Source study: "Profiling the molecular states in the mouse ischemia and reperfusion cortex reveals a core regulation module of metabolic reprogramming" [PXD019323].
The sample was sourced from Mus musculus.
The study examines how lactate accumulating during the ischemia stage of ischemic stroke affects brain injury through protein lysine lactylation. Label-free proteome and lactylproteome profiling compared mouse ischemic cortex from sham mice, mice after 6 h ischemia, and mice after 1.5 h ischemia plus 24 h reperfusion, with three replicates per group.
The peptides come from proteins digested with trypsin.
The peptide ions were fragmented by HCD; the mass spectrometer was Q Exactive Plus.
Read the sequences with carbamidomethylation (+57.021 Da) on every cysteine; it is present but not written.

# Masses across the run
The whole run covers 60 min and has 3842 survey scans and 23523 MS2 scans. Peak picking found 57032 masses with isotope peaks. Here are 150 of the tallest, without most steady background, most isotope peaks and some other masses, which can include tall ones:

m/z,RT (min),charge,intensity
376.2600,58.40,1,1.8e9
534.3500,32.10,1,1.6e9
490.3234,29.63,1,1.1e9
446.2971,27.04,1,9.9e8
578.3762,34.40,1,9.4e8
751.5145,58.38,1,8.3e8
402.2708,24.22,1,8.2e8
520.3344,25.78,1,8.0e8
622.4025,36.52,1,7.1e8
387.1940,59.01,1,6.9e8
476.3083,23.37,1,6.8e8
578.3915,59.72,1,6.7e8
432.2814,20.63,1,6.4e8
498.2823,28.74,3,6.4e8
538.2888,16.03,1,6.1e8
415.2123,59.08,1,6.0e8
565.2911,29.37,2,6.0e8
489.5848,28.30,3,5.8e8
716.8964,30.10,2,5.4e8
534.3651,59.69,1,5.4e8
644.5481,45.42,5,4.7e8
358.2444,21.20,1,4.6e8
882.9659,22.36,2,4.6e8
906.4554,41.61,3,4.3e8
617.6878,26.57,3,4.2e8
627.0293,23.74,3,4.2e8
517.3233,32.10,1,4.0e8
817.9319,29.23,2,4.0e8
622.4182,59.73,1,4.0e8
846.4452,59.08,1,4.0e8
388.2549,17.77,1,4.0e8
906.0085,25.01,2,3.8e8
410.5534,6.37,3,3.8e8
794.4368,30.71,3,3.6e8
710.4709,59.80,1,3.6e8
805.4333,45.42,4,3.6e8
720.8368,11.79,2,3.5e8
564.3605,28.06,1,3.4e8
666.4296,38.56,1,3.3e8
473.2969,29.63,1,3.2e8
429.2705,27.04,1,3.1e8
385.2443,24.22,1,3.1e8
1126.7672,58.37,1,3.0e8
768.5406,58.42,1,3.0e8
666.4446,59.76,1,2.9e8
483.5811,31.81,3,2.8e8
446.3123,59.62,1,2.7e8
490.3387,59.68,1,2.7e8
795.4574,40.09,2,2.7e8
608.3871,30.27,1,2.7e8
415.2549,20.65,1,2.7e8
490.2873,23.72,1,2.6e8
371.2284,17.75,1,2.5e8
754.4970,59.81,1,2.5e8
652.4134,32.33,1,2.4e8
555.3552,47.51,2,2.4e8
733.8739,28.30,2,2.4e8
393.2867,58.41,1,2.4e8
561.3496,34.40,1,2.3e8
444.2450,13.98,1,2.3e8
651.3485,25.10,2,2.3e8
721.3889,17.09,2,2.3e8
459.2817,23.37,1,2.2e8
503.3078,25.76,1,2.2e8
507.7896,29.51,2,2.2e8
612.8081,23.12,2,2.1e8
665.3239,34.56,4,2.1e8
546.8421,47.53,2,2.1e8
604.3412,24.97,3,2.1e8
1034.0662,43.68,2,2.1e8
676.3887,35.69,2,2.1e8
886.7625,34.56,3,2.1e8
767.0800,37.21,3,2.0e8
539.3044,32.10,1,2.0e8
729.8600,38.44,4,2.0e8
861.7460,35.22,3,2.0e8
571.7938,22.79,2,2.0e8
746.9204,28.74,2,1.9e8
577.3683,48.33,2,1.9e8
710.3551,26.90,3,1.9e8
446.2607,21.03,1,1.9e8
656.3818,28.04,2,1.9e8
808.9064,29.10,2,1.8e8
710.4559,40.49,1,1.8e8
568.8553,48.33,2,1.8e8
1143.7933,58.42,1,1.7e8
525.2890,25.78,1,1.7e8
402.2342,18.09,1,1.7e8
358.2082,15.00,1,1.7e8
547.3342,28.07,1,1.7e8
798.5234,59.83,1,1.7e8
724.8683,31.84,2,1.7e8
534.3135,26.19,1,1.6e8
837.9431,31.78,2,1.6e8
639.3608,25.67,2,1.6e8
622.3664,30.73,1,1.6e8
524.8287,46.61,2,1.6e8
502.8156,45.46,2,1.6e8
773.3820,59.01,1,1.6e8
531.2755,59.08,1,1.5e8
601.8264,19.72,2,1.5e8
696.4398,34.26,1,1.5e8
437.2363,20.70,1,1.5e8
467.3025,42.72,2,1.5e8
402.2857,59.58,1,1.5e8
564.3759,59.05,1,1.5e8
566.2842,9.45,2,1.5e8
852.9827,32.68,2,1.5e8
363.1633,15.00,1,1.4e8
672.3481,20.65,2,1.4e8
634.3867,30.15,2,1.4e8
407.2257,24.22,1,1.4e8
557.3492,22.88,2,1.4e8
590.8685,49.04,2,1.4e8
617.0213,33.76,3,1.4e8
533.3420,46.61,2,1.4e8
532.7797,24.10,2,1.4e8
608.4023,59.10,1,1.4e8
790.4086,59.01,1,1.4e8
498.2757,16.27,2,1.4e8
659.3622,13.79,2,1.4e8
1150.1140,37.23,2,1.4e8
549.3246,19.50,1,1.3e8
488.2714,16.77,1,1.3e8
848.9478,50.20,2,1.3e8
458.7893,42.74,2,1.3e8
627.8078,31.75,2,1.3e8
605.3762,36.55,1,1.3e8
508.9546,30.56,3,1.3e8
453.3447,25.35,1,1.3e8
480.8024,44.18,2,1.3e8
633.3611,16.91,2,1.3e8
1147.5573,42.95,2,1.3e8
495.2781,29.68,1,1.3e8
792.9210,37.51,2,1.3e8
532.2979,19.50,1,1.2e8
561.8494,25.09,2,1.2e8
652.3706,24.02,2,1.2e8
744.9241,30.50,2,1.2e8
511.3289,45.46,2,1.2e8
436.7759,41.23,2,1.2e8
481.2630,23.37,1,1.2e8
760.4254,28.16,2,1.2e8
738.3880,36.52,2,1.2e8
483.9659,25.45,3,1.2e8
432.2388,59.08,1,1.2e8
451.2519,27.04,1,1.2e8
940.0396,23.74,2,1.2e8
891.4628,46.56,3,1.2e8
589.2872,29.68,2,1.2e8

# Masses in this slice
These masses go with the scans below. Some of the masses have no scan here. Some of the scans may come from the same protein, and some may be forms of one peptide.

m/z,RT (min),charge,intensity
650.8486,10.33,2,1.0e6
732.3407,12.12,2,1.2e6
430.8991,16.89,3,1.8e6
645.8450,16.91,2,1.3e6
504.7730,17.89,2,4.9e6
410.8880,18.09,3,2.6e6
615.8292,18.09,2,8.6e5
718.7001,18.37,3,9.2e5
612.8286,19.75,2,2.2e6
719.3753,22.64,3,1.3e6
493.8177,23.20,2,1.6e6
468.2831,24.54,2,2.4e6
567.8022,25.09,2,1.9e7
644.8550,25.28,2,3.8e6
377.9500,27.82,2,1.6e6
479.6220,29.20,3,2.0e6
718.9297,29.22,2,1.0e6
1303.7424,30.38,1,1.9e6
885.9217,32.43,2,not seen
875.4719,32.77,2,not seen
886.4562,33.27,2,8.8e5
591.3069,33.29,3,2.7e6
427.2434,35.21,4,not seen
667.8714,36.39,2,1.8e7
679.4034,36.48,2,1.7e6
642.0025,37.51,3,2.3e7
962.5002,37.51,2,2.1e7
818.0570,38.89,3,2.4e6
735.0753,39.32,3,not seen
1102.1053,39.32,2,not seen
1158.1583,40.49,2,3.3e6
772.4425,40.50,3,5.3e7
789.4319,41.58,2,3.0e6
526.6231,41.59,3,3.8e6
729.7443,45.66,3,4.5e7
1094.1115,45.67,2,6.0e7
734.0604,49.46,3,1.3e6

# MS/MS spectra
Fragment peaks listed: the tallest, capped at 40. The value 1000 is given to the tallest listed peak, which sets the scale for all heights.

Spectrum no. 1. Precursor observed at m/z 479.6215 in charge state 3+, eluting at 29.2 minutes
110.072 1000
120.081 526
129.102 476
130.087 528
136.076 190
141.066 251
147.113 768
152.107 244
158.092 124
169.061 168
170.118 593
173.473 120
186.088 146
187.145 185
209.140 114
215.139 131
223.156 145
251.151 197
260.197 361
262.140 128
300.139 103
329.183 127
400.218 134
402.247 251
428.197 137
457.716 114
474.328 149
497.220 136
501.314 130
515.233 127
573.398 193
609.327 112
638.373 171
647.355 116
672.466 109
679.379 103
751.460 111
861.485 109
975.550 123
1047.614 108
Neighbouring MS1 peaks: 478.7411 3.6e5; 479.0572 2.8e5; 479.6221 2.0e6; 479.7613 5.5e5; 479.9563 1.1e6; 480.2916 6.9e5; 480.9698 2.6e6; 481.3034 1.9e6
Top candidate: ANK[+86.0368]LDHVVTIIK
Certainty: 90%
Alternatives: none close
Assigned peaks: 110.072 is Imm-H | 129.102 is y1-H2O | 130.087 is y1-NH3 | 147.113 is y1 | 158.092 is a2 | 169.061 is b2-NH3 | 186.088 is b2 | 187.145 is y3++ | 215.139 is TI internal | 260.197 is y2 | 329.183 is NK[+86.0368] internal | 400.218 is b3 | 474.328 is y4 | 573.398 is y5 | 672.466 is y6

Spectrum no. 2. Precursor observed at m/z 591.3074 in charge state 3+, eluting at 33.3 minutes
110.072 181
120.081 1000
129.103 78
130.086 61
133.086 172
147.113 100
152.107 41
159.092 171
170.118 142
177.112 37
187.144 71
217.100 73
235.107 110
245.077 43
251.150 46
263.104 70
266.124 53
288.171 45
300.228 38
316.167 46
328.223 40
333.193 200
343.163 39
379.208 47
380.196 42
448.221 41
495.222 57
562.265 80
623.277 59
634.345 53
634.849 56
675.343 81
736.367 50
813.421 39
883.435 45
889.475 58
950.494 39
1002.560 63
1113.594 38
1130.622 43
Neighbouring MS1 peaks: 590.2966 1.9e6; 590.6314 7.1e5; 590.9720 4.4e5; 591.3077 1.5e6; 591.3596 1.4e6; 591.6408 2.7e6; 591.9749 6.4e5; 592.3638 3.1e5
Top candidate: FDELHQLK[+86.0368]LNDWK
Certainty: 90%
Alternatives: none close
Assigned peaks: 110.072 is Imm-H | 120.081 is Imm-F | 129.103 is y1-H2O | 130.086 is y1-NH3 | 147.113 is y1 | 159.092 is Imm-W | 235.107 is a2 | 245.077 is DE internal | 251.150 is LH internal | 263.104 is b2 | 266.124 is HQ internal | 300.228 is LK[+86.0368]-CO internal | 316.167 is y2-NH3 | 328.223 is LK[+86.0368] internal | 333.193 is y2 | 343.163 is LND internal | 379.208 is LHQ internal | 380.196 is ELH internal | 448.221 is y3 | 495.222 is DELH internal | 562.265 is y4 | 634.345 is y9++ | 634.849 is y9++ 13C | 675.343 is y5 | 883.435 is b7 | 889.475 is y6 | 1002.560 is y7 | 1113.594 is y8-NH3 | 1130.622 is y8

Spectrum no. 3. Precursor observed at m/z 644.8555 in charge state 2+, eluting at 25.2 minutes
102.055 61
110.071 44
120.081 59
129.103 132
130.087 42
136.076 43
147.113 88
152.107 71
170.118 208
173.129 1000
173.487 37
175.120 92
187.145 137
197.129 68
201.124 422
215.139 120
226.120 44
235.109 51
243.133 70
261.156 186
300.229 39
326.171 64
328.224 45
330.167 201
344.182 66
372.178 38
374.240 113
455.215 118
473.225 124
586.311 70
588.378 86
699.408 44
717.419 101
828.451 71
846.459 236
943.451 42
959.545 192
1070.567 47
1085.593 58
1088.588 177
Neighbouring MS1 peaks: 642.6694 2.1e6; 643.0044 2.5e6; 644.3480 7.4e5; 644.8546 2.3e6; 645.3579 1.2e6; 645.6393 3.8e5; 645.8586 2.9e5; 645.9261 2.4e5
Top candidate: SLEIEEK[+86.0368]INK
Certainty: 90%
Alternatives: none close
Assigned peaks: 102.055 is Imm-E | 129.103 is y1-H2O | 130.087 is y1-NH3 | 147.113 is y1 | 173.129 is a2 | 201.124 is b2 | 215.139 is LE-CO internal | 243.133 is LE internal | 261.156 is y2 | 300.229 is K[+86.0368]I-CO internal | 326.171 is EK[+86.0368]-H2O internal | 328.224 is K[+86.0368]I internal | 330.167 is b3 | 344.182 is EK[+86.0368] internal | 372.178 is EIE internal | 374.240 is y3 | 455.215 is EEK[+86.0368]-H2O internal | 473.225 is EEK[+86.0368] internal | 586.311 is IEEK[+86.0368] internal | 588.378 is y4 | 699.408 is y5-H2O | 717.419 is y5 | 828.451 is y6-H2O | 846.459 is y6 | 959.545 is y7 | 1070.567 is y8-H2O | 1088.588 is y8

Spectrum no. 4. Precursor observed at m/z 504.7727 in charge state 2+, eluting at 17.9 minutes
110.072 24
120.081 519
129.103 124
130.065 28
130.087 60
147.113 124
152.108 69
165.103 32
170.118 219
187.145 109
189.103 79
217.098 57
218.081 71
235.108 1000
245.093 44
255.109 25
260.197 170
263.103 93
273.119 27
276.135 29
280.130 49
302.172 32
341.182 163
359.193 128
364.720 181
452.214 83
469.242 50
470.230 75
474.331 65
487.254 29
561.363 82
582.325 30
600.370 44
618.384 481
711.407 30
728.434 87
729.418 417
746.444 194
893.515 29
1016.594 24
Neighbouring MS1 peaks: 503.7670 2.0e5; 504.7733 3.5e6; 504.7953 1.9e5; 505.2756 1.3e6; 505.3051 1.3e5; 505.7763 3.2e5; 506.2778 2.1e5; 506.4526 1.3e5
Top candidate: DFQGSK[+86.0368]LK
Certainty: 90%
Alternatives: none close
Assigned peaks: 120.081 is Imm-F | 129.103 is y1-H2O | 130.087 is y1-NH3 | 147.113 is y1 | 235.108 is a2 | 245.093 is b2-H2O | 255.109 is QGS-H2O internal | 260.197 is y2 | 263.103 is b2 | 273.119 is QGS internal | 276.135 is FQ internal | 302.172 is SK[+86.0368] internal | 341.182 is GSK[+86.0368]-H2O internal | 359.193 is GSK[+86.0368] internal | 364.720 is y6-H2O++ | 474.331 is y3 | 487.254 is QGSK[+86.0368] internal | 561.363 is y4 | 600.370 is y5-H2O | 618.384 is y5 | 728.434 is y6-H2O | 729.418 is y6-NH3 | 746.444 is y6 | 893.515 is y7

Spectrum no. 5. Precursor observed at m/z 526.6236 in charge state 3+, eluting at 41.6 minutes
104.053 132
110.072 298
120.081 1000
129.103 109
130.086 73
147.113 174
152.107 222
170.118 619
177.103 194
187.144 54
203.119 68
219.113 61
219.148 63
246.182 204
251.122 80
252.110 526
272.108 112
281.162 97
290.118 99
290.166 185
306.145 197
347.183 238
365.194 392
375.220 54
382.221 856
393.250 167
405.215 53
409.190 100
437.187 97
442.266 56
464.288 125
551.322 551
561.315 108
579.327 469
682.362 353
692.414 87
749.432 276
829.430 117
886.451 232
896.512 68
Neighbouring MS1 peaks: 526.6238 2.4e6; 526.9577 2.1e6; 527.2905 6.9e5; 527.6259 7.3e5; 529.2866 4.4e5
Top candidate: HNLK[+86.0368]LGFMSAFVK
Certainty: 90%
Alternatives: none close
Assigned peaks: 104.053 is Imm-M | 110.072 is Imm-H | 120.081 is Imm-F | 129.103 is y1-H2O | 130.086 is y1-NH3 | 147.113 is y1 | 219.113 is AF internal | 246.182 is y2 | 252.110 is b2 | 272.108 is MSA-H2O internal | 281.162 is b4-H2O++ | 290.118 is MSA internal | 290.166 is b4++ | 306.145 is SAF internal | 347.183 is b3-H2O | 365.194 is b3 | 375.220 is b6++ | 393.250 is y3 | 405.215 is SAFV internal | 437.187 is FMSA internal | 442.266 is NLK[+86.0368] internal | 464.288 is y4 | 551.322 is y5 | 561.315 is b4-H2O | 579.327 is b4 | 682.362 is y6 | 692.414 is b5 | 749.432 is b6 | 829.430 is y7 | 886.451 is y8

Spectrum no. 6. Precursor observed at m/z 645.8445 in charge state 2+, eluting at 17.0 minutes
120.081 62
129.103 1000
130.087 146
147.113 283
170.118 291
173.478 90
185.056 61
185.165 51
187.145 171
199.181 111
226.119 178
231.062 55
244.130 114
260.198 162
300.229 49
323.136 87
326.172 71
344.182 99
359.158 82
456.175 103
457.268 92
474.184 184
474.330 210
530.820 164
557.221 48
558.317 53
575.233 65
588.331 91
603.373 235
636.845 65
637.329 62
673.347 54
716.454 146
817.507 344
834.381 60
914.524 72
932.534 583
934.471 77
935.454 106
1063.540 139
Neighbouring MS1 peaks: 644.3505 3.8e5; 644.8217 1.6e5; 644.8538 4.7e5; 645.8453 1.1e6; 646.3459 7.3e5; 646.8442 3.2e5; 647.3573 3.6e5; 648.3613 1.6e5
Top candidate: DDKDTIEK[+86.0368]LK
Certainty: 90%
Alternatives: none close
Assigned peaks: 129.103 is y1-H2O | 130.087 is y1-NH3 | 147.113 is y1 | 231.062 is b2 | 244.130 is DK internal | 260.198 is y2 | 326.172 is EK[+86.0368]-H2O internal | 344.182 is EK[+86.0368] internal | 359.158 is b3 | 456.175 is b4-H2O | 457.268 is IEK[+86.0368] internal | 474.184 is b4 | 474.330 is y3 | 530.820 is y8++ | 557.221 is b5-H2O | 558.317 is TIEK[+86.0368] internal | 575.233 is b5 | 588.331 is y9++ | 603.373 is y4 | 636.845 is precursor-H2O++ | 637.329 is precursor-NH3++ | 716.454 is y5 | 817.507 is y6 | 914.524 is y7-H2O | 932.534 is y7

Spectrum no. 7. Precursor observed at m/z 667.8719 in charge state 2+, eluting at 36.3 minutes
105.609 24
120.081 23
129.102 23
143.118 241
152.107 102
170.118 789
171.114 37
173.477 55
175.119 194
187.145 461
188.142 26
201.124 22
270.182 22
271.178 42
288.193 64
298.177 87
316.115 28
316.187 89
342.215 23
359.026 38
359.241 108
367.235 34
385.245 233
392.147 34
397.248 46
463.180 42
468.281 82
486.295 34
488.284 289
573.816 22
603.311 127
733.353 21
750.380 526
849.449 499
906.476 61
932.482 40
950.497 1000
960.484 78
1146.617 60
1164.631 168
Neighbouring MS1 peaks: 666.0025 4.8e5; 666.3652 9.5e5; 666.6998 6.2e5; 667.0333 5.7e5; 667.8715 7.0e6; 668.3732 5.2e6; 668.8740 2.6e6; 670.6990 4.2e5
Top candidate: GLK[+86.0368]TVFDEAIR
Certainty: 90%
Alternatives: none close
Assigned peaks: 120.081 is Imm-F | 143.118 is a2 | 171.114 is b2 | 175.119 is y1 | 201.124 is TV internal | 271.178 is y2-NH3 | 288.193 is K[+86.0368]T-CO internal | 298.177 is K[+86.0368]T-H2O internal | 316.115 is DEA internal | 316.187 is K[+86.0368]T internal | 342.215 is y3-NH3 | 359.241 is y3 | 367.235 is b3-H2O | 385.245 is b3 | 392.147 is FDE internal | 468.281 is b4-H2O | 486.295 is b4 | 488.284 is y4 | 573.816 is y9-H2O++ | 603.311 is y5 | 733.353 is y6-NH3 | 750.380 is y6 | 849.449 is y7 | 932.482 is y8-H2O | 950.497 is y8 | 1146.617 is y9-H2O | 1164.631 is y9

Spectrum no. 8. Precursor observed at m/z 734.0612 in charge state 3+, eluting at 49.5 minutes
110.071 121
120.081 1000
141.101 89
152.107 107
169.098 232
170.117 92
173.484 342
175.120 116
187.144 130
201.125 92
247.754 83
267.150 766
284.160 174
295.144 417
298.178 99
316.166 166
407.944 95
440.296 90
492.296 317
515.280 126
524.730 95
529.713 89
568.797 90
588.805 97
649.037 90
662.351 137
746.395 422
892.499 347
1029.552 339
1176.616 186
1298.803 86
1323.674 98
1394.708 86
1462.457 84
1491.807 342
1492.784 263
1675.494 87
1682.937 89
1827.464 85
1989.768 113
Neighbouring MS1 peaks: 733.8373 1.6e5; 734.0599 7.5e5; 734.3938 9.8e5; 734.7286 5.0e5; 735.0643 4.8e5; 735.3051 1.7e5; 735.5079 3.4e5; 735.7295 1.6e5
Top candidate: FFVTTLPAFFHAK[+86.0368]DGIFR
Certainty: 85%
Alternatives: none close
Assigned peaks: 110.071 is Imm-H | 120.081 is Imm-F | 141.101 is PA-CO internal | 169.098 is PA internal | 175.120 is y1 | 201.125 is VT internal | 267.150 is a2 | 295.144 is b2 | 316.166 is PAF internal | 492.296 is y4 | 515.280 is y8++ | 588.805 is y9++ | 662.351 is y10++ | 746.395 is y12++ | 892.499 is y7 | 1029.552 is y8 | 1176.616 is y9 | 1323.674 is y10 | 1394.708 is y11

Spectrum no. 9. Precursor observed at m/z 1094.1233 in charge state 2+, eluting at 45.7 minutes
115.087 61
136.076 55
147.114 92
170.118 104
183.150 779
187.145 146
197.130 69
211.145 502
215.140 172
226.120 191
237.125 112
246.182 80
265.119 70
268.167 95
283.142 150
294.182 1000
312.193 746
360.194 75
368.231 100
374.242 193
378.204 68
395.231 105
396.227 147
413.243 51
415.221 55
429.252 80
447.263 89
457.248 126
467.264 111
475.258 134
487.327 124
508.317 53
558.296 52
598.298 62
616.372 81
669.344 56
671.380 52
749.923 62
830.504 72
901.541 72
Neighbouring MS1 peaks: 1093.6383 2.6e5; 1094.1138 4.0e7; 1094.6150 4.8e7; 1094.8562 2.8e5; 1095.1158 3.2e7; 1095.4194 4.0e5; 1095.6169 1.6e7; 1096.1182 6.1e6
Top candidate: LTPITYPQGLAMAK[+86.0368]EIGAVK
Certainty: 90%
Alternatives: none close
Assigned peaks: 136.076 is Imm-Y | 147.114 is y1 | 183.150 is PI-CO internal | 187.145 is a2 | 197.130 is b2-H2O | 211.145 is PI internal | 215.140 is b2 | 226.120 is PQ internal | 237.125 is TY-CO internal | 246.182 is y2 | 265.119 is TY internal | 283.142 is PQG internal | 294.182 is b3-H2O | 312.193 is b3 | 360.194 is ITY-H2O internal | 374.242 is y4 | 378.204 is ITY internal | 396.227 is PQGL internal | 413.243 is TPIT internal | 415.221 is AK[+86.0368]E internal | 467.264 is PQGLA internal | 475.258 is PITY internal | 487.327 is y5 | 508.317 is b5-H2O | 616.372 is y6 | 671.380 is b6-H2O | 749.923 is y14++ | 830.504 is y7 | 901.541 is y8

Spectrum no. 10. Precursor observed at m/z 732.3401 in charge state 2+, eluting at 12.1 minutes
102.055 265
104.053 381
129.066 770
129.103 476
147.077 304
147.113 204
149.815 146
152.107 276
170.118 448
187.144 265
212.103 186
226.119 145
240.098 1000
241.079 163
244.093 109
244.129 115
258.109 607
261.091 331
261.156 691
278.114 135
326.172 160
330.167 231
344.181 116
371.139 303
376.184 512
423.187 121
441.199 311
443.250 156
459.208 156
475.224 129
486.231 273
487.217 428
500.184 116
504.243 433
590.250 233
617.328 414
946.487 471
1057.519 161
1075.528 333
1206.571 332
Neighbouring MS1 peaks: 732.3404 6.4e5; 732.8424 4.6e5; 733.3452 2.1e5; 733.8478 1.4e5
Top candidate: EQMEK[+86.0368]DIQDNK
Certainty: 90%
Alternatives: none close
Assigned peaks: 102.055 is a1 | 104.053 is Imm-M | 129.103 is y1-H2O | 147.113 is y1 | 240.098 is b2-H2O | 244.093 is QD internal | 244.129 is y2-NH3 | 258.109 is b2 | 261.091 is ME internal | 261.156 is y2 | 326.172 is EK[+86.0368]-H2O internal | 330.167 is K[+86.0368]D internal | 344.181 is EK[+86.0368] internal | 371.139 is b3-H2O | 376.184 is y3 | 441.199 is EK[+86.0368]D-H2O internal | 443.250 is K[+86.0368]DI internal | 459.208 is EK[+86.0368]D internal | 475.224 is MEK[+86.0368] internal | 486.231 is y4-H2O | 487.217 is y4-NH3 | 500.184 is b4-H2O | 504.243 is y4 | 590.250 is MEK[+86.0368]D internal | 617.328 is y5 | 946.487 is y7 | 1057.519 is y8-H2O | 1075.528 is y8 | 1206.571 is y9

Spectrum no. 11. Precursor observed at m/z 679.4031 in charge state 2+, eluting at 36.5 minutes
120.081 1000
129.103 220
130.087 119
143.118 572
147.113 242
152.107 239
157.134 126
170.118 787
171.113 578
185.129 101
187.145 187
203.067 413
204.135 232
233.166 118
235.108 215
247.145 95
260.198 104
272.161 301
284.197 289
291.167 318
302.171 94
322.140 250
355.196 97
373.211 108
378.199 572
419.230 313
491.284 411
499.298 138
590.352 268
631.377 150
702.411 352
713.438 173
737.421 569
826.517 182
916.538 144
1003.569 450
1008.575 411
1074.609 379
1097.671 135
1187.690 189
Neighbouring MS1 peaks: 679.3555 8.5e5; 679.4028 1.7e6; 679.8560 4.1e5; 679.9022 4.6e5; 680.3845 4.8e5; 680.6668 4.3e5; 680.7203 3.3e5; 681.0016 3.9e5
Top candidate: AVLASK[+86.0368]AEELLK
Certainty: 90%
Alternatives: none close
Assigned peaks: 129.103 is y1-H2O | 130.087 is y1-NH3 | 143.118 is a2 | 147.113 is y1 | 171.113 is b2 | 260.198 is y2 | 272.161 is LAS internal | 284.197 is b3 | 355.196 is ASK[+86.0368]-H2O internal | 373.211 is ASK[+86.0368] internal | 702.411 is y6 | 916.538 is y7 | 1003.569 is y8 | 1074.609 is y9 | 1187.690 is y10

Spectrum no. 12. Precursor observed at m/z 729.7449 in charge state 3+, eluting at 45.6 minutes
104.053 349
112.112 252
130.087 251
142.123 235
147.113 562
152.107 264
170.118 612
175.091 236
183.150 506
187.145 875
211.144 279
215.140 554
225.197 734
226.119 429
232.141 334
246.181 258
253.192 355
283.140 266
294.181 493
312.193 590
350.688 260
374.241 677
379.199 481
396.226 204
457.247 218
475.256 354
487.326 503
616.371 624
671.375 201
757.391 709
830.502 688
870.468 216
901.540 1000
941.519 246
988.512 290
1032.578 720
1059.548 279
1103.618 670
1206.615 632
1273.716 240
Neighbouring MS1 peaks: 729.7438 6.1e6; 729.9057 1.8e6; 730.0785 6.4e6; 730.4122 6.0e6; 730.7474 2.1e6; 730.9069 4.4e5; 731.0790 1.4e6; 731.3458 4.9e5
Same neutral mass as scan 9, at another charge and at about the same time. Shared peaks include that scan's b3, y1, y2, y4, y5, y6, y7 and y8.
Top candidate: LTPITYPQGLAMAK[+86.0368]EIGAVK
Certainty: 90%
Alternatives: none close
Assigned peaks: 104.053 is Imm-M | 130.087 is y1-NH3 | 147.113 is y1 | 183.150 is PI-CO internal | 187.145 is a2 | 211.144 is PI internal | 215.140 is b2 | 226.119 is PQ internal | 246.181 is y2 | 283.140 is PQG internal | 294.181 is b3-H2O | 312.193 is b3 | 374.241 is y4 | 396.226 is PQGL internal | 475.256 is PITY internal | 487.326 is y5 | 616.371 is y6 | 671.375 is b6-H2O | 830.502 is y7 | 901.540 is y8 | 1032.578 is y9 | 1103.618 is y10 | 1273.716 is y12

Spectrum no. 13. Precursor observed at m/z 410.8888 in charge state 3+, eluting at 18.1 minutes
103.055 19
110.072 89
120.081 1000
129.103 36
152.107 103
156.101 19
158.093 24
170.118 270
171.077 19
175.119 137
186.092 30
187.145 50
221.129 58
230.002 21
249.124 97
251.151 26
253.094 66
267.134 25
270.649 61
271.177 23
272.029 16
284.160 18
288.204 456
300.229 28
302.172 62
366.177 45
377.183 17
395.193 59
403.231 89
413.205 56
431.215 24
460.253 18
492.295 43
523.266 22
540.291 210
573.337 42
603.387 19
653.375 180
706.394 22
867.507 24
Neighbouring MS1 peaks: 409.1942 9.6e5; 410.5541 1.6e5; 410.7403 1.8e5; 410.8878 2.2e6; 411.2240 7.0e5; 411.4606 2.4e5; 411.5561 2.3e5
Top candidate: FESK[+86.0368]IHDLR
Certainty: 90%
Alternatives: none close
Assigned peaks: 110.072 is Imm-H | 120.081 is Imm-F | 158.093 is y1-NH3 | 175.119 is y1 | 249.124 is a2 | 251.151 is IH internal | 253.094 is HD internal | 270.649 is y4++ | 271.177 is y2-NH3 | 284.160 is SK[+86.0368]-H2O internal | 288.204 is y2 | 302.172 is SK[+86.0368] internal | 366.177 is IHD internal | 403.231 is y3 | 413.205 is ESK[+86.0368]-H2O internal | 431.215 is ESK[+86.0368] internal | 523.266 is y4-NH3 | 540.291 is y4 | 653.375 is y5 | 867.507 is y6

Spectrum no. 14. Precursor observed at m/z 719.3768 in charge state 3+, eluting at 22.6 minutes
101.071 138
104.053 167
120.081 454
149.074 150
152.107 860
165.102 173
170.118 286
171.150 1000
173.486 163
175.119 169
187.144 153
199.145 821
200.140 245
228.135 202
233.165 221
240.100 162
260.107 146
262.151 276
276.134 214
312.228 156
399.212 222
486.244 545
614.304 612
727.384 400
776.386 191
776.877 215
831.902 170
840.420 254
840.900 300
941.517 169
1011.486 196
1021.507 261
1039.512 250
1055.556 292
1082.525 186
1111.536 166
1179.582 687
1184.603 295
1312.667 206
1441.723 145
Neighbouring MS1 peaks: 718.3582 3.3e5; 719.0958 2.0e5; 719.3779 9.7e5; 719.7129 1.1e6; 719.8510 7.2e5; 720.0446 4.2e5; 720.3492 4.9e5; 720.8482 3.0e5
Top candidate: VVIFQQEQENK[+86.0368]IQSHSR
Certainty: 90%
Alternatives: none close
Assigned peaks: 101.071 is Imm-Q | 120.081 is Imm-F | 171.150 is a2 | 175.119 is y1 | 199.145 is b2 | 262.151 is y2 | 276.134 is FQ internal | 312.228 is b3 | 399.212 is y3 | 486.244 is y4 | 614.304 is y5 | 727.384 is y6 | 776.386 is y12-H2O++ | 776.877 is y12-NH3++ | 840.420 is y13-H2O++ | 840.900 is y13-NH3++ | 941.517 is y7 | 1055.556 is y8 | 1184.603 is y9 | 1312.667 is y10 | 1441.723 is y11

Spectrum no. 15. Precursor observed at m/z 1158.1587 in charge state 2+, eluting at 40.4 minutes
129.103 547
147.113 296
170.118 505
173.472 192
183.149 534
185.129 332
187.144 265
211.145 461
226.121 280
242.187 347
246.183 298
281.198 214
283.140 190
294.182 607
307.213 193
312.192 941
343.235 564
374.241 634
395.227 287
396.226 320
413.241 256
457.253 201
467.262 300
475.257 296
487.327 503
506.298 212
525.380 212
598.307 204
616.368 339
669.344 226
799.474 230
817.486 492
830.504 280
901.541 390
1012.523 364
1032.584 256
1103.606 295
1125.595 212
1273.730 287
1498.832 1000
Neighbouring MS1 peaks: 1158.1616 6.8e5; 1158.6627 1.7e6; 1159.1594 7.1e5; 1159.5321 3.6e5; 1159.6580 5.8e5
Relative to scan 9, this peptide measures about 128.07 Da heavier. Shared peaks include scan 9's y1, y2, y4, y5, y6, y7 and y8.
Top candidate: KLTPITYPQGLAMAK[+86.0368]EIGAVK
Certainty: 90%
Alternatives: none close
Assigned peaks: 129.103 is y1-H2O | 147.113 is y1 | 183.149 is PI-CO internal | 185.129 is LA internal | 211.145 is PI internal | 226.121 is PQ internal | 242.187 is b2 | 246.183 is y2 | 283.140 is PQG internal | 294.182 is LTP-H2O internal | 312.192 is LTP internal | 343.235 is b3 | 374.241 is y4 | 396.226 is PQGL internal | 413.241 is TPIT internal | 467.262 is PQGLA internal | 475.257 is PITY internal | 487.327 is y5 | 598.307 is PQGLAM internal | 616.368 is y6 | 799.474 is b7-H2O | 817.486 is b7 | 830.504 is y7 | 901.541 is y8 | 1032.584 is y9 | 1103.606 is y10 | 1273.730 is y12 | 1498.832 is y14

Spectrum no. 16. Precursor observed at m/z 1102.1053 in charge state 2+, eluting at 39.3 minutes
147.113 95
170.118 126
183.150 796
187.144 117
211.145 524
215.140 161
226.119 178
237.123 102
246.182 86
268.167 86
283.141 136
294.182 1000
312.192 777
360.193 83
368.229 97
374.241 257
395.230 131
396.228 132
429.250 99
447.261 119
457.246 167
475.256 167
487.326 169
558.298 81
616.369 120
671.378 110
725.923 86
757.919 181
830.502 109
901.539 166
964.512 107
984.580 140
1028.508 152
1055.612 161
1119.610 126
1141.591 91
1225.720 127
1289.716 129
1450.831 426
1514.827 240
Relative to scan 9, this peptide measures about 15.96 Da heavier. Shared peaks include scan 9's b3, y1, y2, y4, y5, y6, y7 and y8. Shifted by that mass, divided by the ion's charge: that scan's y14++ to 757.919.
Top candidate: LTPITYPQGLAM[+15.9949]AK[+86.0368]EIGAVK
Certainty: 90%
Alternatives: none close
Assigned peaks: 147.113 is y1 | 183.150 is PI-CO internal | 187.144 is a2 | 211.145 is PI internal | 215.140 is b2 | 226.119 is PQ internal | 246.182 is y2 | 283.141 is PQG internal | 294.182 is b3-H2O | 312.192 is b3 | 374.241 is y4 | 396.228 is PQGL internal | 475.256 is PITY internal | 487.326 is y5 | 616.369 is y6 | 671.378 is b6-H2O | 725.923 is y14-CH4SO++ | 757.919 is y14++ | 830.502 is y7 | 901.539 is y8 | 984.580 is y9-CH4SO | 1055.612 is y10-CH4SO | 1119.610 is y10 | 1225.720 is y12-CH4SO | 1289.716 is y12 | 1450.831 is y14-CH4SO | 1514.827 is y14

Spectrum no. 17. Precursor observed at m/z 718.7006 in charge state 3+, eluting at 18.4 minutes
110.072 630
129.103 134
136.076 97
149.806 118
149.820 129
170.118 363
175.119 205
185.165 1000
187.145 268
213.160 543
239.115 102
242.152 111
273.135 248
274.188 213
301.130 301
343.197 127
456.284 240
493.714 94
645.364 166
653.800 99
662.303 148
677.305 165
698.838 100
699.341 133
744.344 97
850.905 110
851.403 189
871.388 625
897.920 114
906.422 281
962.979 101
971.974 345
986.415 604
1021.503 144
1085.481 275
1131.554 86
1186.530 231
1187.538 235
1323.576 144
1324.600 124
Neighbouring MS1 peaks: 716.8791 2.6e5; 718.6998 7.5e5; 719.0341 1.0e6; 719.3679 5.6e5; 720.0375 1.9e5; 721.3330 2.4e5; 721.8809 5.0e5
Top candidate: HYSQK[+86.0368]ASIEHEIPTATQK
Certainty: 20%
Alternatives: HYSQKASIEHEIPTATQK[+86.0368], 15%
Assigned peaks, assuming the first: 110.072 is Imm-H | 129.103 is y1-H2O | 136.076 is Imm-Y | 273.135 is a2 | 301.130 is b2 | 645.364 is y6 | 698.838 is b11++ | 699.341 is b11++ 13C | 871.388 is b7-NH3

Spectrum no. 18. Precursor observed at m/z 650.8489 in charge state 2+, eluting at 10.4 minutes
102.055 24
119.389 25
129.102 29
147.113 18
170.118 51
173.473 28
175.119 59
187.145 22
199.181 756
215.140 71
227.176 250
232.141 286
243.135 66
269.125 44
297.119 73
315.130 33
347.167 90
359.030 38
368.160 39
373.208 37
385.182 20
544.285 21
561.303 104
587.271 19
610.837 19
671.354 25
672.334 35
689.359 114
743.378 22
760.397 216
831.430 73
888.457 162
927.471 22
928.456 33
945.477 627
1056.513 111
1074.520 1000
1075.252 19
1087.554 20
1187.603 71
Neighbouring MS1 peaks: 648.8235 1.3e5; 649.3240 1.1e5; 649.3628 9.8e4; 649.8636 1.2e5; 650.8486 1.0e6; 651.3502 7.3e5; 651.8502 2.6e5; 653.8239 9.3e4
Top candidate: IIEGGAAQK[+86.0368]DGR
Certainty: 90%
Alternatives: none close
Assigned peaks: 102.055 is Imm-E | 175.119 is y1 | 199.181 is a2 | 215.140 is IE-CO internal | 227.176 is b2 | 232.141 is y2 | 243.135 is IE internal | 315.130 is EGGA internal | 347.167 is y3 | 561.303 is y4 | 671.354 is y5-H2O | 672.334 is y5-NH3 | 689.359 is y5 | 760.397 is y6 | 831.430 is y7 | 888.457 is y8 | 927.471 is y9-H2O | 928.456 is y9-NH3 | 945.477 is y9 | 1056.513 is y10-H2O | 1074.520 is y10 | 1187.603 is y11

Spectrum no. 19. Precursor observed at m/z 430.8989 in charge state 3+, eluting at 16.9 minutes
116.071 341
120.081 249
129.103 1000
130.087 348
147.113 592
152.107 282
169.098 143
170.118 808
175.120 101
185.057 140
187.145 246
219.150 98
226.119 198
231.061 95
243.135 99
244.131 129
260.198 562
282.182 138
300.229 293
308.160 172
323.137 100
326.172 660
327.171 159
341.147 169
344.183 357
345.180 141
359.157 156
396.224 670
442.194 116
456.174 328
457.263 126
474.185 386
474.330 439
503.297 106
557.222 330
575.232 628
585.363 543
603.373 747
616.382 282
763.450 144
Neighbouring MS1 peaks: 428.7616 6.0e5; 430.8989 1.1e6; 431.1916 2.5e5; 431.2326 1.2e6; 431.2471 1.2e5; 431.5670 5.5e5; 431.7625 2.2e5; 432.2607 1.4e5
The same neutral mass as scan 6, at another charge and at about the same time. Recurring here: scan 6's b2, b3, b4, b5, y1, y2, y3 and y4.
Top candidate: DDKDTIEK[+86.0368]LK
Certainty: 90%
Alternatives: none close
Assigned peaks: 129.103 is y1-H2O | 130.087 is y1-NH3 | 147.113 is y1 | 231.061 is b2 | 243.135 is IE internal | 244.131 is DK internal | 260.198 is y2 | 326.172 is EK[+86.0368]-H2O internal | 341.147 is b3-H2O | 344.183 is EK[+86.0368] internal | 345.180 is KDT internal | 359.157 is b3 | 456.174 is b4-H2O | 474.185 is b4 | 474.330 is y3 | 557.222 is b5-H2O | 575.232 is b5 | 585.363 is y4-H2O | 603.373 is y4

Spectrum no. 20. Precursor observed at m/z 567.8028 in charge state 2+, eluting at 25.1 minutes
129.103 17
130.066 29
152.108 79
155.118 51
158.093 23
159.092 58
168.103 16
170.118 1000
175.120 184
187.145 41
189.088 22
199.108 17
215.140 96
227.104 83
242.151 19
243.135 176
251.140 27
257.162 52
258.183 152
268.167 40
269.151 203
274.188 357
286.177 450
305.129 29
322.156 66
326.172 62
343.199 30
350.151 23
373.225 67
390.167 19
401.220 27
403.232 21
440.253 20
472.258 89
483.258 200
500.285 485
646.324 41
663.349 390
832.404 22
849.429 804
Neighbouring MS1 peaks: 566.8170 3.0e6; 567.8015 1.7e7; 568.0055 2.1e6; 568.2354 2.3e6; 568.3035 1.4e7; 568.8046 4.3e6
Top candidate: AK[+86.0368]WYPEVR
Certainty: 90%
Alternatives: none close
Assigned peaks: 158.093 is y1-NH3 | 159.092 is Imm-W | 175.120 is y1 | 199.108 is PE-CO internal | 227.104 is PE internal | 257.162 is y2-NH3 | 258.183 is a2 | 268.167 is b2-H2O | 269.151 is b2-NH3 | 274.188 is y2 | 286.177 is b2 | 322.156 is WY-CO internal | 326.172 is PEV internal | 350.151 is WY internal | 373.225 is K[+86.0368]W-CO internal | 390.167 is YPE internal | 401.220 is K[+86.0368]W internal | 403.232 is y3 | 472.258 is b3 | 483.258 is y4-NH3 | 500.285 is y4 | 646.324 is y5-NH3 | 663.349 is y5 | 832.404 is y6-NH3 | 849.429 is y6

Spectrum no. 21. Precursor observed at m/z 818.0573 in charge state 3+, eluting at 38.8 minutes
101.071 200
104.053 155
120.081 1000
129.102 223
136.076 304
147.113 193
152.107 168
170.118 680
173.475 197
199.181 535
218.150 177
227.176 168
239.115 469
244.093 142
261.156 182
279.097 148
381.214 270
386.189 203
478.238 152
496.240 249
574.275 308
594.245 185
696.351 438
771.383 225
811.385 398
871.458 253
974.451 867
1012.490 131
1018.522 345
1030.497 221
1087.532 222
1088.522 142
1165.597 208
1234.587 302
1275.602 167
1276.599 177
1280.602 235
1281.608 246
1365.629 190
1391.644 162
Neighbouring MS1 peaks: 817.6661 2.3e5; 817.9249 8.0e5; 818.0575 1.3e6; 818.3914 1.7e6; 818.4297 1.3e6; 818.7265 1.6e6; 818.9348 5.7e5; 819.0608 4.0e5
Top candidate: THFGGGK[+86.0368]TTGFGMIYDSLDYAK
Certainty: 90%
Alternatives: none close
Assigned peaks: 104.053 is Imm-M | 120.081 is Imm-F | 129.102 is y1-H2O | 136.076 is Imm-Y | 147.113 is y1 | 218.150 is y2 | 239.115 is b2 | 279.097 is YD internal | 381.214 is y3 | 496.240 is y4 | 696.351 is y6 | 771.383 is b7 | 811.385 is y7 | 974.451 is y8 | 1012.490 is b10-H2O | 1030.497 is b10 | 1087.532 is y9 | 1234.587 is b12 | 1275.602 is y11 | 1276.599 is y11 13C | 1365.629 is b13

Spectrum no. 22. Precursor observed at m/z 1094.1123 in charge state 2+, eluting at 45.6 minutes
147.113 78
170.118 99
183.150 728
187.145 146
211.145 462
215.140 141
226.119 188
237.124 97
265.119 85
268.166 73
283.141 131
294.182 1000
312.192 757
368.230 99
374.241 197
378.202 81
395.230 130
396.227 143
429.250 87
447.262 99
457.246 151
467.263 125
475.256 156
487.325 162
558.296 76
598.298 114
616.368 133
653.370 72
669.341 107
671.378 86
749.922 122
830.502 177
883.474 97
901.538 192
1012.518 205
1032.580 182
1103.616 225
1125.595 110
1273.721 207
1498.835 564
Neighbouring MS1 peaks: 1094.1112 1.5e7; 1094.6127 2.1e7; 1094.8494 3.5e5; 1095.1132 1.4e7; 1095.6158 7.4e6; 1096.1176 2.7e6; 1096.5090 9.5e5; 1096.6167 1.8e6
The same neutral mass as scan 12, at another charge and at about the same time. Recurring here: that scan's y4, y5, y6, y7, y8, y9, y10 and y12.
Top candidate: LTPITYPQGLAMAK[+86.0368]EIGAVK
Certainty: 90%
Alternatives: none close
Assigned peaks: 147.113 is y1 | 183.150 is PI-CO internal | 187.145 is a2 | 211.145 is PI internal | 215.140 is b2 | 226.119 is PQ internal | 237.124 is TY-CO internal | 265.119 is TY internal | 283.141 is PQG internal | 294.182 is b3-H2O | 312.192 is b3 | 374.241 is y4 | 378.202 is ITY internal | 396.227 is PQGL internal | 467.263 is PQGLA internal | 475.256 is PITY internal | 487.325 is y5 | 616.368 is y6 | 671.378 is b6-H2O | 749.922 is y14++ | 830.502 is y7 | 901.538 is y8 | 1032.580 is y9 | 1103.616 is y10 | 1273.721 is y12 | 1498.835 is y14

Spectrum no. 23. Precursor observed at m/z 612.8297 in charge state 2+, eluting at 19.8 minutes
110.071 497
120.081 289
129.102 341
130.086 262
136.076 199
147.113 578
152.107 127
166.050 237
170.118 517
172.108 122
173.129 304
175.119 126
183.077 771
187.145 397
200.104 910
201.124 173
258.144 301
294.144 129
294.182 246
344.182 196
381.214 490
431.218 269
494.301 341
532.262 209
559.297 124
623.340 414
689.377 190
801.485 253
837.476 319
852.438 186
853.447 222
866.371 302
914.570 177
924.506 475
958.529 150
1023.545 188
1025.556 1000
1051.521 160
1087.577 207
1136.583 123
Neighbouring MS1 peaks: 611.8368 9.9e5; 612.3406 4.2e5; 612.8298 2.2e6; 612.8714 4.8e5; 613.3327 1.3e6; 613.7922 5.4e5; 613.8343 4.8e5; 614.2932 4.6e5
Top candidate: AQTSK[+86.0368]ELSFK
Certainty: 90%
Alternatives: none close
Assigned peaks: 120.081 is Imm-F | 129.102 is y1-H2O | 130.086 is y1-NH3 | 147.113 is y1 | 172.108 is a2 | 173.129 is LS-CO internal | 183.077 is b2-NH3 | 200.104 is b2 | 201.124 is LS internal | 294.182 is y2 | 344.182 is K[+86.0368]E internal | 381.214 is y3 | 431.218 is SK[+86.0368]E internal | 494.301 is y4 | 532.262 is TSK[+86.0368]E internal | 623.340 is y5 | 837.476 is y6 | 924.506 is y7 | 1025.556 is y8 | 1136.583 is y9-NH3

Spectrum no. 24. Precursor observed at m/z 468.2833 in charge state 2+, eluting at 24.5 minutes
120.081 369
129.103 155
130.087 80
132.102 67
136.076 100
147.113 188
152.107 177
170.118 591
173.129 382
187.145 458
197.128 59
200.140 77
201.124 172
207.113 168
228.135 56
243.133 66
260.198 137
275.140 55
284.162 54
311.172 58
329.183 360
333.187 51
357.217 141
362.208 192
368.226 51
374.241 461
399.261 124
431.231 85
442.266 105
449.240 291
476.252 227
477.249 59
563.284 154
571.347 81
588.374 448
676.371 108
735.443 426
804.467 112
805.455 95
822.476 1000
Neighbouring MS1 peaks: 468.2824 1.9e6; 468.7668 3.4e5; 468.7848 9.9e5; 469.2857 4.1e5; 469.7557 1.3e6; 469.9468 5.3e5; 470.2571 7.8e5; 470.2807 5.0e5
Top candidate: ISFK[+86.0368]NLK
Certainty: 90%
Alternatives: none close
Assigned peaks: 120.081 is Imm-F | 129.103 is y1-H2O | 130.087 is y1-NH3 | 147.113 is y1 | 173.129 is a2 | 200.140 is NL-CO internal | 201.124 is b2 | 228.135 is NL internal | 260.198 is y2 | 329.183 is K[+86.0368]N internal | 357.217 is y3-NH3 | 362.208 is FK[+86.0368] internal | 368.226 is y5++ | 374.241 is y3 | 431.231 is SFK[+86.0368]-H2O internal | 442.266 is K[+86.0368]NL internal | 449.240 is SFK[+86.0368] internal | 476.252 is FK[+86.0368]N internal | 563.284 is SFK[+86.0368]N internal | 571.347 is y4-NH3 | 588.374 is y4 | 676.371 is b5 | 735.443 is y5 | 804.467 is y6-H2O | 805.455 is y6-NH3 | 822.476 is y6

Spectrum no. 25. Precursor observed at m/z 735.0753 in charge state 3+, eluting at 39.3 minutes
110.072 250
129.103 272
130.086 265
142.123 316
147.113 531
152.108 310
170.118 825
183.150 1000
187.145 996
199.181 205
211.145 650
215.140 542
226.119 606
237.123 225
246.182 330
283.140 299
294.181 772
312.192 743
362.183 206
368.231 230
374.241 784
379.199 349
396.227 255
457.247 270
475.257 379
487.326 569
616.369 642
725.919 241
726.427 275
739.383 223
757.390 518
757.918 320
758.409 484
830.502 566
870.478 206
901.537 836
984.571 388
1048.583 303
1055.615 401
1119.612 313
The same neutral mass as scan 16, in a different charge state and at about the same time. The peaks in common include that scan's y2, y4, y5, y6, y7, y8, y10 and y14++.
Top candidate: LTPITYPQGLAM[+15.9949]AK[+86.0368]EIGAVK
Certainty: 90%
Alternatives: none close
Assigned peaks: 129.103 is y1-H2O | 130.086 is y1-NH3 | 147.113 is y1 | 183.150 is PI-CO internal | 187.145 is a2 | 211.145 is PI internal | 215.140 is b2 | 226.119 is PQ internal | 246.182 is y2 | 283.140 is PQG internal | 294.181 is b3-H2O | 312.192 is b3 | 374.241 is y4 | 396.227 is PQGL internal | 475.257 is PITY internal | 487.326 is y5 | 616.369 is y6 | 725.919 is y14-CH4SO++ | 726.427 is y14-CH4SO++ 13C | 757.918 is y14++ | 830.502 is y7 | 901.537 is y8 | 984.571 is y9-CH4SO | 1048.583 is y9 | 1055.615 is y10-CH4SO | 1119.612 is y10

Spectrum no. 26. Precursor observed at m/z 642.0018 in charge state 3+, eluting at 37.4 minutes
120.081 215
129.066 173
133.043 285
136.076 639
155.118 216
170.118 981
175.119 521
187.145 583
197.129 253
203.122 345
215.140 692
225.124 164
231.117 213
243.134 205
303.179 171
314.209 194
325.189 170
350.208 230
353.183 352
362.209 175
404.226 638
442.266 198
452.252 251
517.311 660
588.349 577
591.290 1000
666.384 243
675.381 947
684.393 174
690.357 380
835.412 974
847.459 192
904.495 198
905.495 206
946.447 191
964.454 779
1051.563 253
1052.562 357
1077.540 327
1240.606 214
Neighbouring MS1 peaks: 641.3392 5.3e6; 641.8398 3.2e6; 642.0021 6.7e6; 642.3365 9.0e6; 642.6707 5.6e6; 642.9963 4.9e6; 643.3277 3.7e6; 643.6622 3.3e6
Top candidate: EIGAVK[+86.0368]YLECSALTQR
Certainty: 90%
Alternatives: none close
Assigned peaks: 129.066 is GA internal | 133.043 is Imm-C(cam) | 136.076 is Imm-Y | 175.119 is y1 | 215.140 is a2 | 225.124 is b2-H2O | 243.134 is b2 | 303.179 is y2 | 314.209 is VK[+86.0368] internal | 353.183 is b4-H2O | 404.226 is y3 | 442.266 is GAVK[+86.0368] internal | 452.252 is b5-H2O | 517.311 is y4 | 588.349 is y5 | 666.384 is b6-H2O | 675.381 is y6 | 684.393 is b6 | 835.412 is y7 | 847.459 is b7 | 946.447 is y8-H2O | 964.454 is y8 | 1077.540 is y9 | 1240.606 is y10

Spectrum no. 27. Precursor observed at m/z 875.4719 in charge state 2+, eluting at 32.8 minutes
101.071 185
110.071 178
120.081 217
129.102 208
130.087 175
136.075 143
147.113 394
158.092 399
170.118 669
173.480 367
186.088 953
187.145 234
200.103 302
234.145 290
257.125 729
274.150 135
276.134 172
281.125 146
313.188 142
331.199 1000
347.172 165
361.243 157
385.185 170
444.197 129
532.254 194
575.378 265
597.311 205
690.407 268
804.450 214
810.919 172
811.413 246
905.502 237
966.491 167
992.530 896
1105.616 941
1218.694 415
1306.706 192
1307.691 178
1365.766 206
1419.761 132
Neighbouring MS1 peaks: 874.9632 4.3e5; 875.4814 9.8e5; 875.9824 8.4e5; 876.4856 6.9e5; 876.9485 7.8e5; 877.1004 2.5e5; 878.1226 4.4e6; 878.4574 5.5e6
Top candidate: NAAQFLLSTNDK[+86.0368]TIK
Certainty: 90%
Alternatives: none close
Assigned peaks: 101.071 is Imm-Q | 120.081 is Imm-F | 129.102 is y1-H2O | 130.087 is y1-NH3 | 147.113 is y1 | 158.092 is a2 | 186.088 is b2 | 200.103 is AQ internal | 257.125 is b3 | 276.134 is QF internal | 347.172 is AQF internal | 361.243 is y3 | 385.185 is b4 | 532.254 is b5 | 575.378 is y4 | 690.407 is y5 | 804.450 is y6 | 905.502 is y7 | 992.530 is y8 | 1105.616 is y9 | 1218.694 is y10 | 1365.766 is y11

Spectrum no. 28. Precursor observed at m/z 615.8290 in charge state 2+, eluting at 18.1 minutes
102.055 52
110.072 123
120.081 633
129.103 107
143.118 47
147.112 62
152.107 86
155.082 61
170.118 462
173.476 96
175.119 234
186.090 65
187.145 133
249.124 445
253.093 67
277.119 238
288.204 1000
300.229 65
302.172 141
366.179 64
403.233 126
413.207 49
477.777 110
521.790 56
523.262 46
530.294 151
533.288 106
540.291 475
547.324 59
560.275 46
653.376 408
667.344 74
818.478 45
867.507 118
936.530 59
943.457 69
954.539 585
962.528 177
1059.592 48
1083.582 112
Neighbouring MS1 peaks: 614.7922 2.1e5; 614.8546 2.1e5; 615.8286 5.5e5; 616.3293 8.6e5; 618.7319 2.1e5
The same neutral mass as scan 13, in a different charge state and at about the same time. Shared peaks include scan 13's y1, y2, y3, y4, y5 and y6.
Top candidate: FESK[+86.0368]IHDLR
Certainty: 90%
Alternatives: none close
Assigned peaks: 102.055 is Imm-E | 110.072 is Imm-H | 120.081 is Imm-F | 175.119 is y1 | 249.124 is a2 | 253.093 is HD internal | 277.119 is b2 | 288.204 is y2 | 302.172 is SK[+86.0368] internal | 366.179 is IHD internal | 403.233 is y3 | 477.777 is y7++ | 523.262 is y4-NH3 | 533.288 is y8-H2O++ | 540.291 is y4 | 560.275 is b4-H2O | 653.376 is y5 | 867.507 is y6 | 936.530 is y7-H2O | 943.457 is b7 | 954.539 is y7 | 1083.582 is y8

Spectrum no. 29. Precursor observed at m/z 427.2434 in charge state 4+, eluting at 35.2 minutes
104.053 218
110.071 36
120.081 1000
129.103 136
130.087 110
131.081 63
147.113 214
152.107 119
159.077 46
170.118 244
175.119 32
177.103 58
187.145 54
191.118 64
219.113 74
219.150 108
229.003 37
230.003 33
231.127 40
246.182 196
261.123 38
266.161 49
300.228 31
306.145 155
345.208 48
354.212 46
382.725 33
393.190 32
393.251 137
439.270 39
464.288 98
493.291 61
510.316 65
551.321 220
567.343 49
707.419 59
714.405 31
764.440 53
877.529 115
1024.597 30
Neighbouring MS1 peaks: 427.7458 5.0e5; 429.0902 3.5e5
Compared with scan 5, this peptide measures about 128.10 Da heavier. The peaks in common include scan 5's y1, y2, y3, y4 and y5. Moved by the same mass, divided by the ion's charge: that scan's b3 to 493.291 (b4 here), b4 to 707.419 (b5 here), b4++ to 354.212 (b5++ here), b6 to 877.529 (b7 here), b6++ to 439.270 (b7++ here).
Top candidate: KHNLK[+86.0368]LGFMSAFVK
Certainty: 90%
Alternatives: none close
Assigned peaks: 104.053 is Imm-M | 110.071 is Imm-H | 120.081 is Imm-F | 129.103 is y1-H2O | 130.087 is y1-NH3 | 131.081 is SA-CO internal | 147.113 is y1 | 159.077 is SA internal | 191.118 is AF-CO internal | 219.113 is AF internal | 246.182 is y2 | 266.161 is b2 | 306.145 is SAF internal | 345.208 is b5-H2O++ | 354.212 is b5++ | 393.251 is y3 | 439.270 is b7++ | 464.288 is y4 | 493.291 is b4 | 551.321 is y5 | 707.419 is b5 | 877.529 is b7 | 1024.597 is b8

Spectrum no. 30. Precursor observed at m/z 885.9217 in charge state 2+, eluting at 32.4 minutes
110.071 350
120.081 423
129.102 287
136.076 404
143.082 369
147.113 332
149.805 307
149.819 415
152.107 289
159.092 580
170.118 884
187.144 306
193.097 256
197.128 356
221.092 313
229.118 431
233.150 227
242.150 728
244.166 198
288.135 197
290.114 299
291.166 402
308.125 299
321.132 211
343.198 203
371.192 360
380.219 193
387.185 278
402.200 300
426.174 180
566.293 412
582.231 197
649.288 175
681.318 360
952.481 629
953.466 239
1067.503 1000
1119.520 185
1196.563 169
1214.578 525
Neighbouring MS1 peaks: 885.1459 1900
Top candidate: AAVEWFDGK[+86.0368]DFQGSK
Certainty: 90%
Alternatives: none close
Assigned peaks: 120.081 is Imm-F | 129.102 is y1-H2O | 143.082 is b2 | 147.113 is y1 | 159.092 is Imm-W | 229.118 is VE internal | 242.150 is b3 | 291.166 is y3 | 343.198 is a4 | 371.192 is b4 | 387.185 is DGK[+86.0368] internal | 402.200 is y4-NH3 | 566.293 is y5 | 681.318 is y6 | 952.481 is y8 | 1067.503 is y9 | 1196.563 is y10-H2O | 1214.578 is y10

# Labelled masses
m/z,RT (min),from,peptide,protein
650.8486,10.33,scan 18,IIEGGAAQK[+86.0368]DGR,Dlg3
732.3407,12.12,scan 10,EQMEK[+86.0368]DIQDNK,Dlg3
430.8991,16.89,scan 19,DDKDTIEK[+86.0368]LK,Rac1 (or a close relative)
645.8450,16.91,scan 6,DDKDTIEK[+86.0368]LK,Rac1 (or a close relative)
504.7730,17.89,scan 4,DFQGSK[+86.0368]LK,Ewsr1
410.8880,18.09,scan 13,FESK[+86.0368]IHDLR,Dlg3
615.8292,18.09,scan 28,FESK[+86.0368]IHDLR,Dlg3
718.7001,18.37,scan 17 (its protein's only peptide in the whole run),HYSQK[+86.0368]ASIEHEIPTATQK (only a guess),"Ppp1r21, if the peptide is right (rests on one peptide)"
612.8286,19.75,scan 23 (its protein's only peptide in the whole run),AQTSK[+86.0368]ELSFK,Sorbs2 (rests on one peptide)
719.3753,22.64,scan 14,VVIFQQEQENK[+86.0368]IQSHSR,Ppp2r2a
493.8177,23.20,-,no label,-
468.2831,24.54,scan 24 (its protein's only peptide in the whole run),ISFK[+86.0368]NLK,Cetn1 (or a close relative) (rests on one peptide)
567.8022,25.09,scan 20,AK[+86.0368]WYPEVR,Rac1 (or a close relative)
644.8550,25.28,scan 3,SLEIEEK[+86.0368]INK,Ppp2r2a (or a close relative)
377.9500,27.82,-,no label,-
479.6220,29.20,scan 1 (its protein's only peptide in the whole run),ANK[+86.0368]LDHVVTIIK,Prmt1 (rests on one peptide)
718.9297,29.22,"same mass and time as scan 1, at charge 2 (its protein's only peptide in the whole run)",ANK[+86.0368]LDHVVTIIK,Prmt1 (rests on one peptide)
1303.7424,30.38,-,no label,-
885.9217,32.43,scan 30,AAVEWFDGK[+86.0368]DFQGSK,Ewsr1
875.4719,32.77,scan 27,NAAQFLLSTNDK[+86.0368]TIK,Ppp2r2a
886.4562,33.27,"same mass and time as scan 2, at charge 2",FDELHQLK[+86.0368]LNDWK,Dlgap2
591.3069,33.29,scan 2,FDELHQLK[+86.0368]LNDWK,Dlgap2
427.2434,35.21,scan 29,KHNLK[+86.0368]LGFMSAFVK,Dlst
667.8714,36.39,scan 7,GLK[+86.0368]TVFDEAIR,Rac1 (or a close relative)
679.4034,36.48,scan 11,AVLASK[+86.0368]AEELLK,Dlgap2
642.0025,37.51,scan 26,EIGAVK[+86.0368]YLECSALTQR,Rac1
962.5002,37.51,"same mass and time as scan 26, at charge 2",EIGAVK[+86.0368]YLECSALTQR,Rac1
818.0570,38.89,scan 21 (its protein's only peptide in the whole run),THFGGGK[+86.0368]TTGFGMIYDSLDYAK,Rps24 (rests on one peptide)
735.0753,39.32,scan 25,LTPITYPQGLAM[+15.9949]AK[+86.0368]EIGAVK,Rac1
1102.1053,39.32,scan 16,LTPITYPQGLAM[+15.9949]AK[+86.0368]EIGAVK,Rac1
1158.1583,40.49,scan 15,KLTPITYPQGLAMAK[+86.0368]EIGAVK,Rac1
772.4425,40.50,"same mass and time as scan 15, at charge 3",KLTPITYPQGLAMAK[+86.0368]EIGAVK,Rac1
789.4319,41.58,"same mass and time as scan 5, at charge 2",HNLK[+86.0368]LGFMSAFVK,Dlst
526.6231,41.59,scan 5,HNLK[+86.0368]LGFMSAFVK,Dlst
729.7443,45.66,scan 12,LTPITYPQGLAMAK[+86.0368]EIGAVK,Rac1
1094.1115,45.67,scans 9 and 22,LTPITYPQGLAMAK[+86.0368]EIGAVK,Rac1
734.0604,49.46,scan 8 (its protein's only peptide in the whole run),FFVTTLPAFFHAK[+86.0368]DGIFR,Tmx4 (rests on one peptide)

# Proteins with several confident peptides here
- Scans 2 and 11: 2 peptides of Disks large-associated protein 2 (Dlgap2, Q8BJ42). These scans cover residues 704-715 and 967-979 of its 1059 residues.
- Scans 3, 14 and 27: 3 peptides of Serine/threonine-protein phosphatase 2A 55 kDa regulatory subunit B alpha isoform (Ppp2r2a, Q6P1F6). These scans cover residues 52-68, 89-98 and 106-120 of its 447 residues. 1 of the peptides could also come from a close relative.
- Scans 4 and 30: 2 peptides of RNA-binding protein EWS (Ewsr1, Q61545). These scans cover residues 424-440 of its 655 residues.
- Scans 5 and 29: 2 peptides of Dihydrolipoyllysine-residue succinyltransferase component of 2-oxoglutarate dehydrogenase complex, mitochondrial (Dlst, Q9D2G2). These scans cover residues 274-287 of its 454 residues.
- Scans 6, 7, 9, 12, 15, 16, 19, 20, 22, 25 and 26: 6 peptides of Ras-related C3 botulinum toxin substrate 1 (Rac1, P63001). These scans cover residues 95-102, 121-130 and 133-174 of its 192 residues. 3 of the peptides could also come from a close relative.
- Scans 10, 13, 18 and 28: 3 peptides of Disks large homolog 3 (Dlg3, P70175). These scans cover residues 278-289, 491-499 and 712-722 of its 849 residues.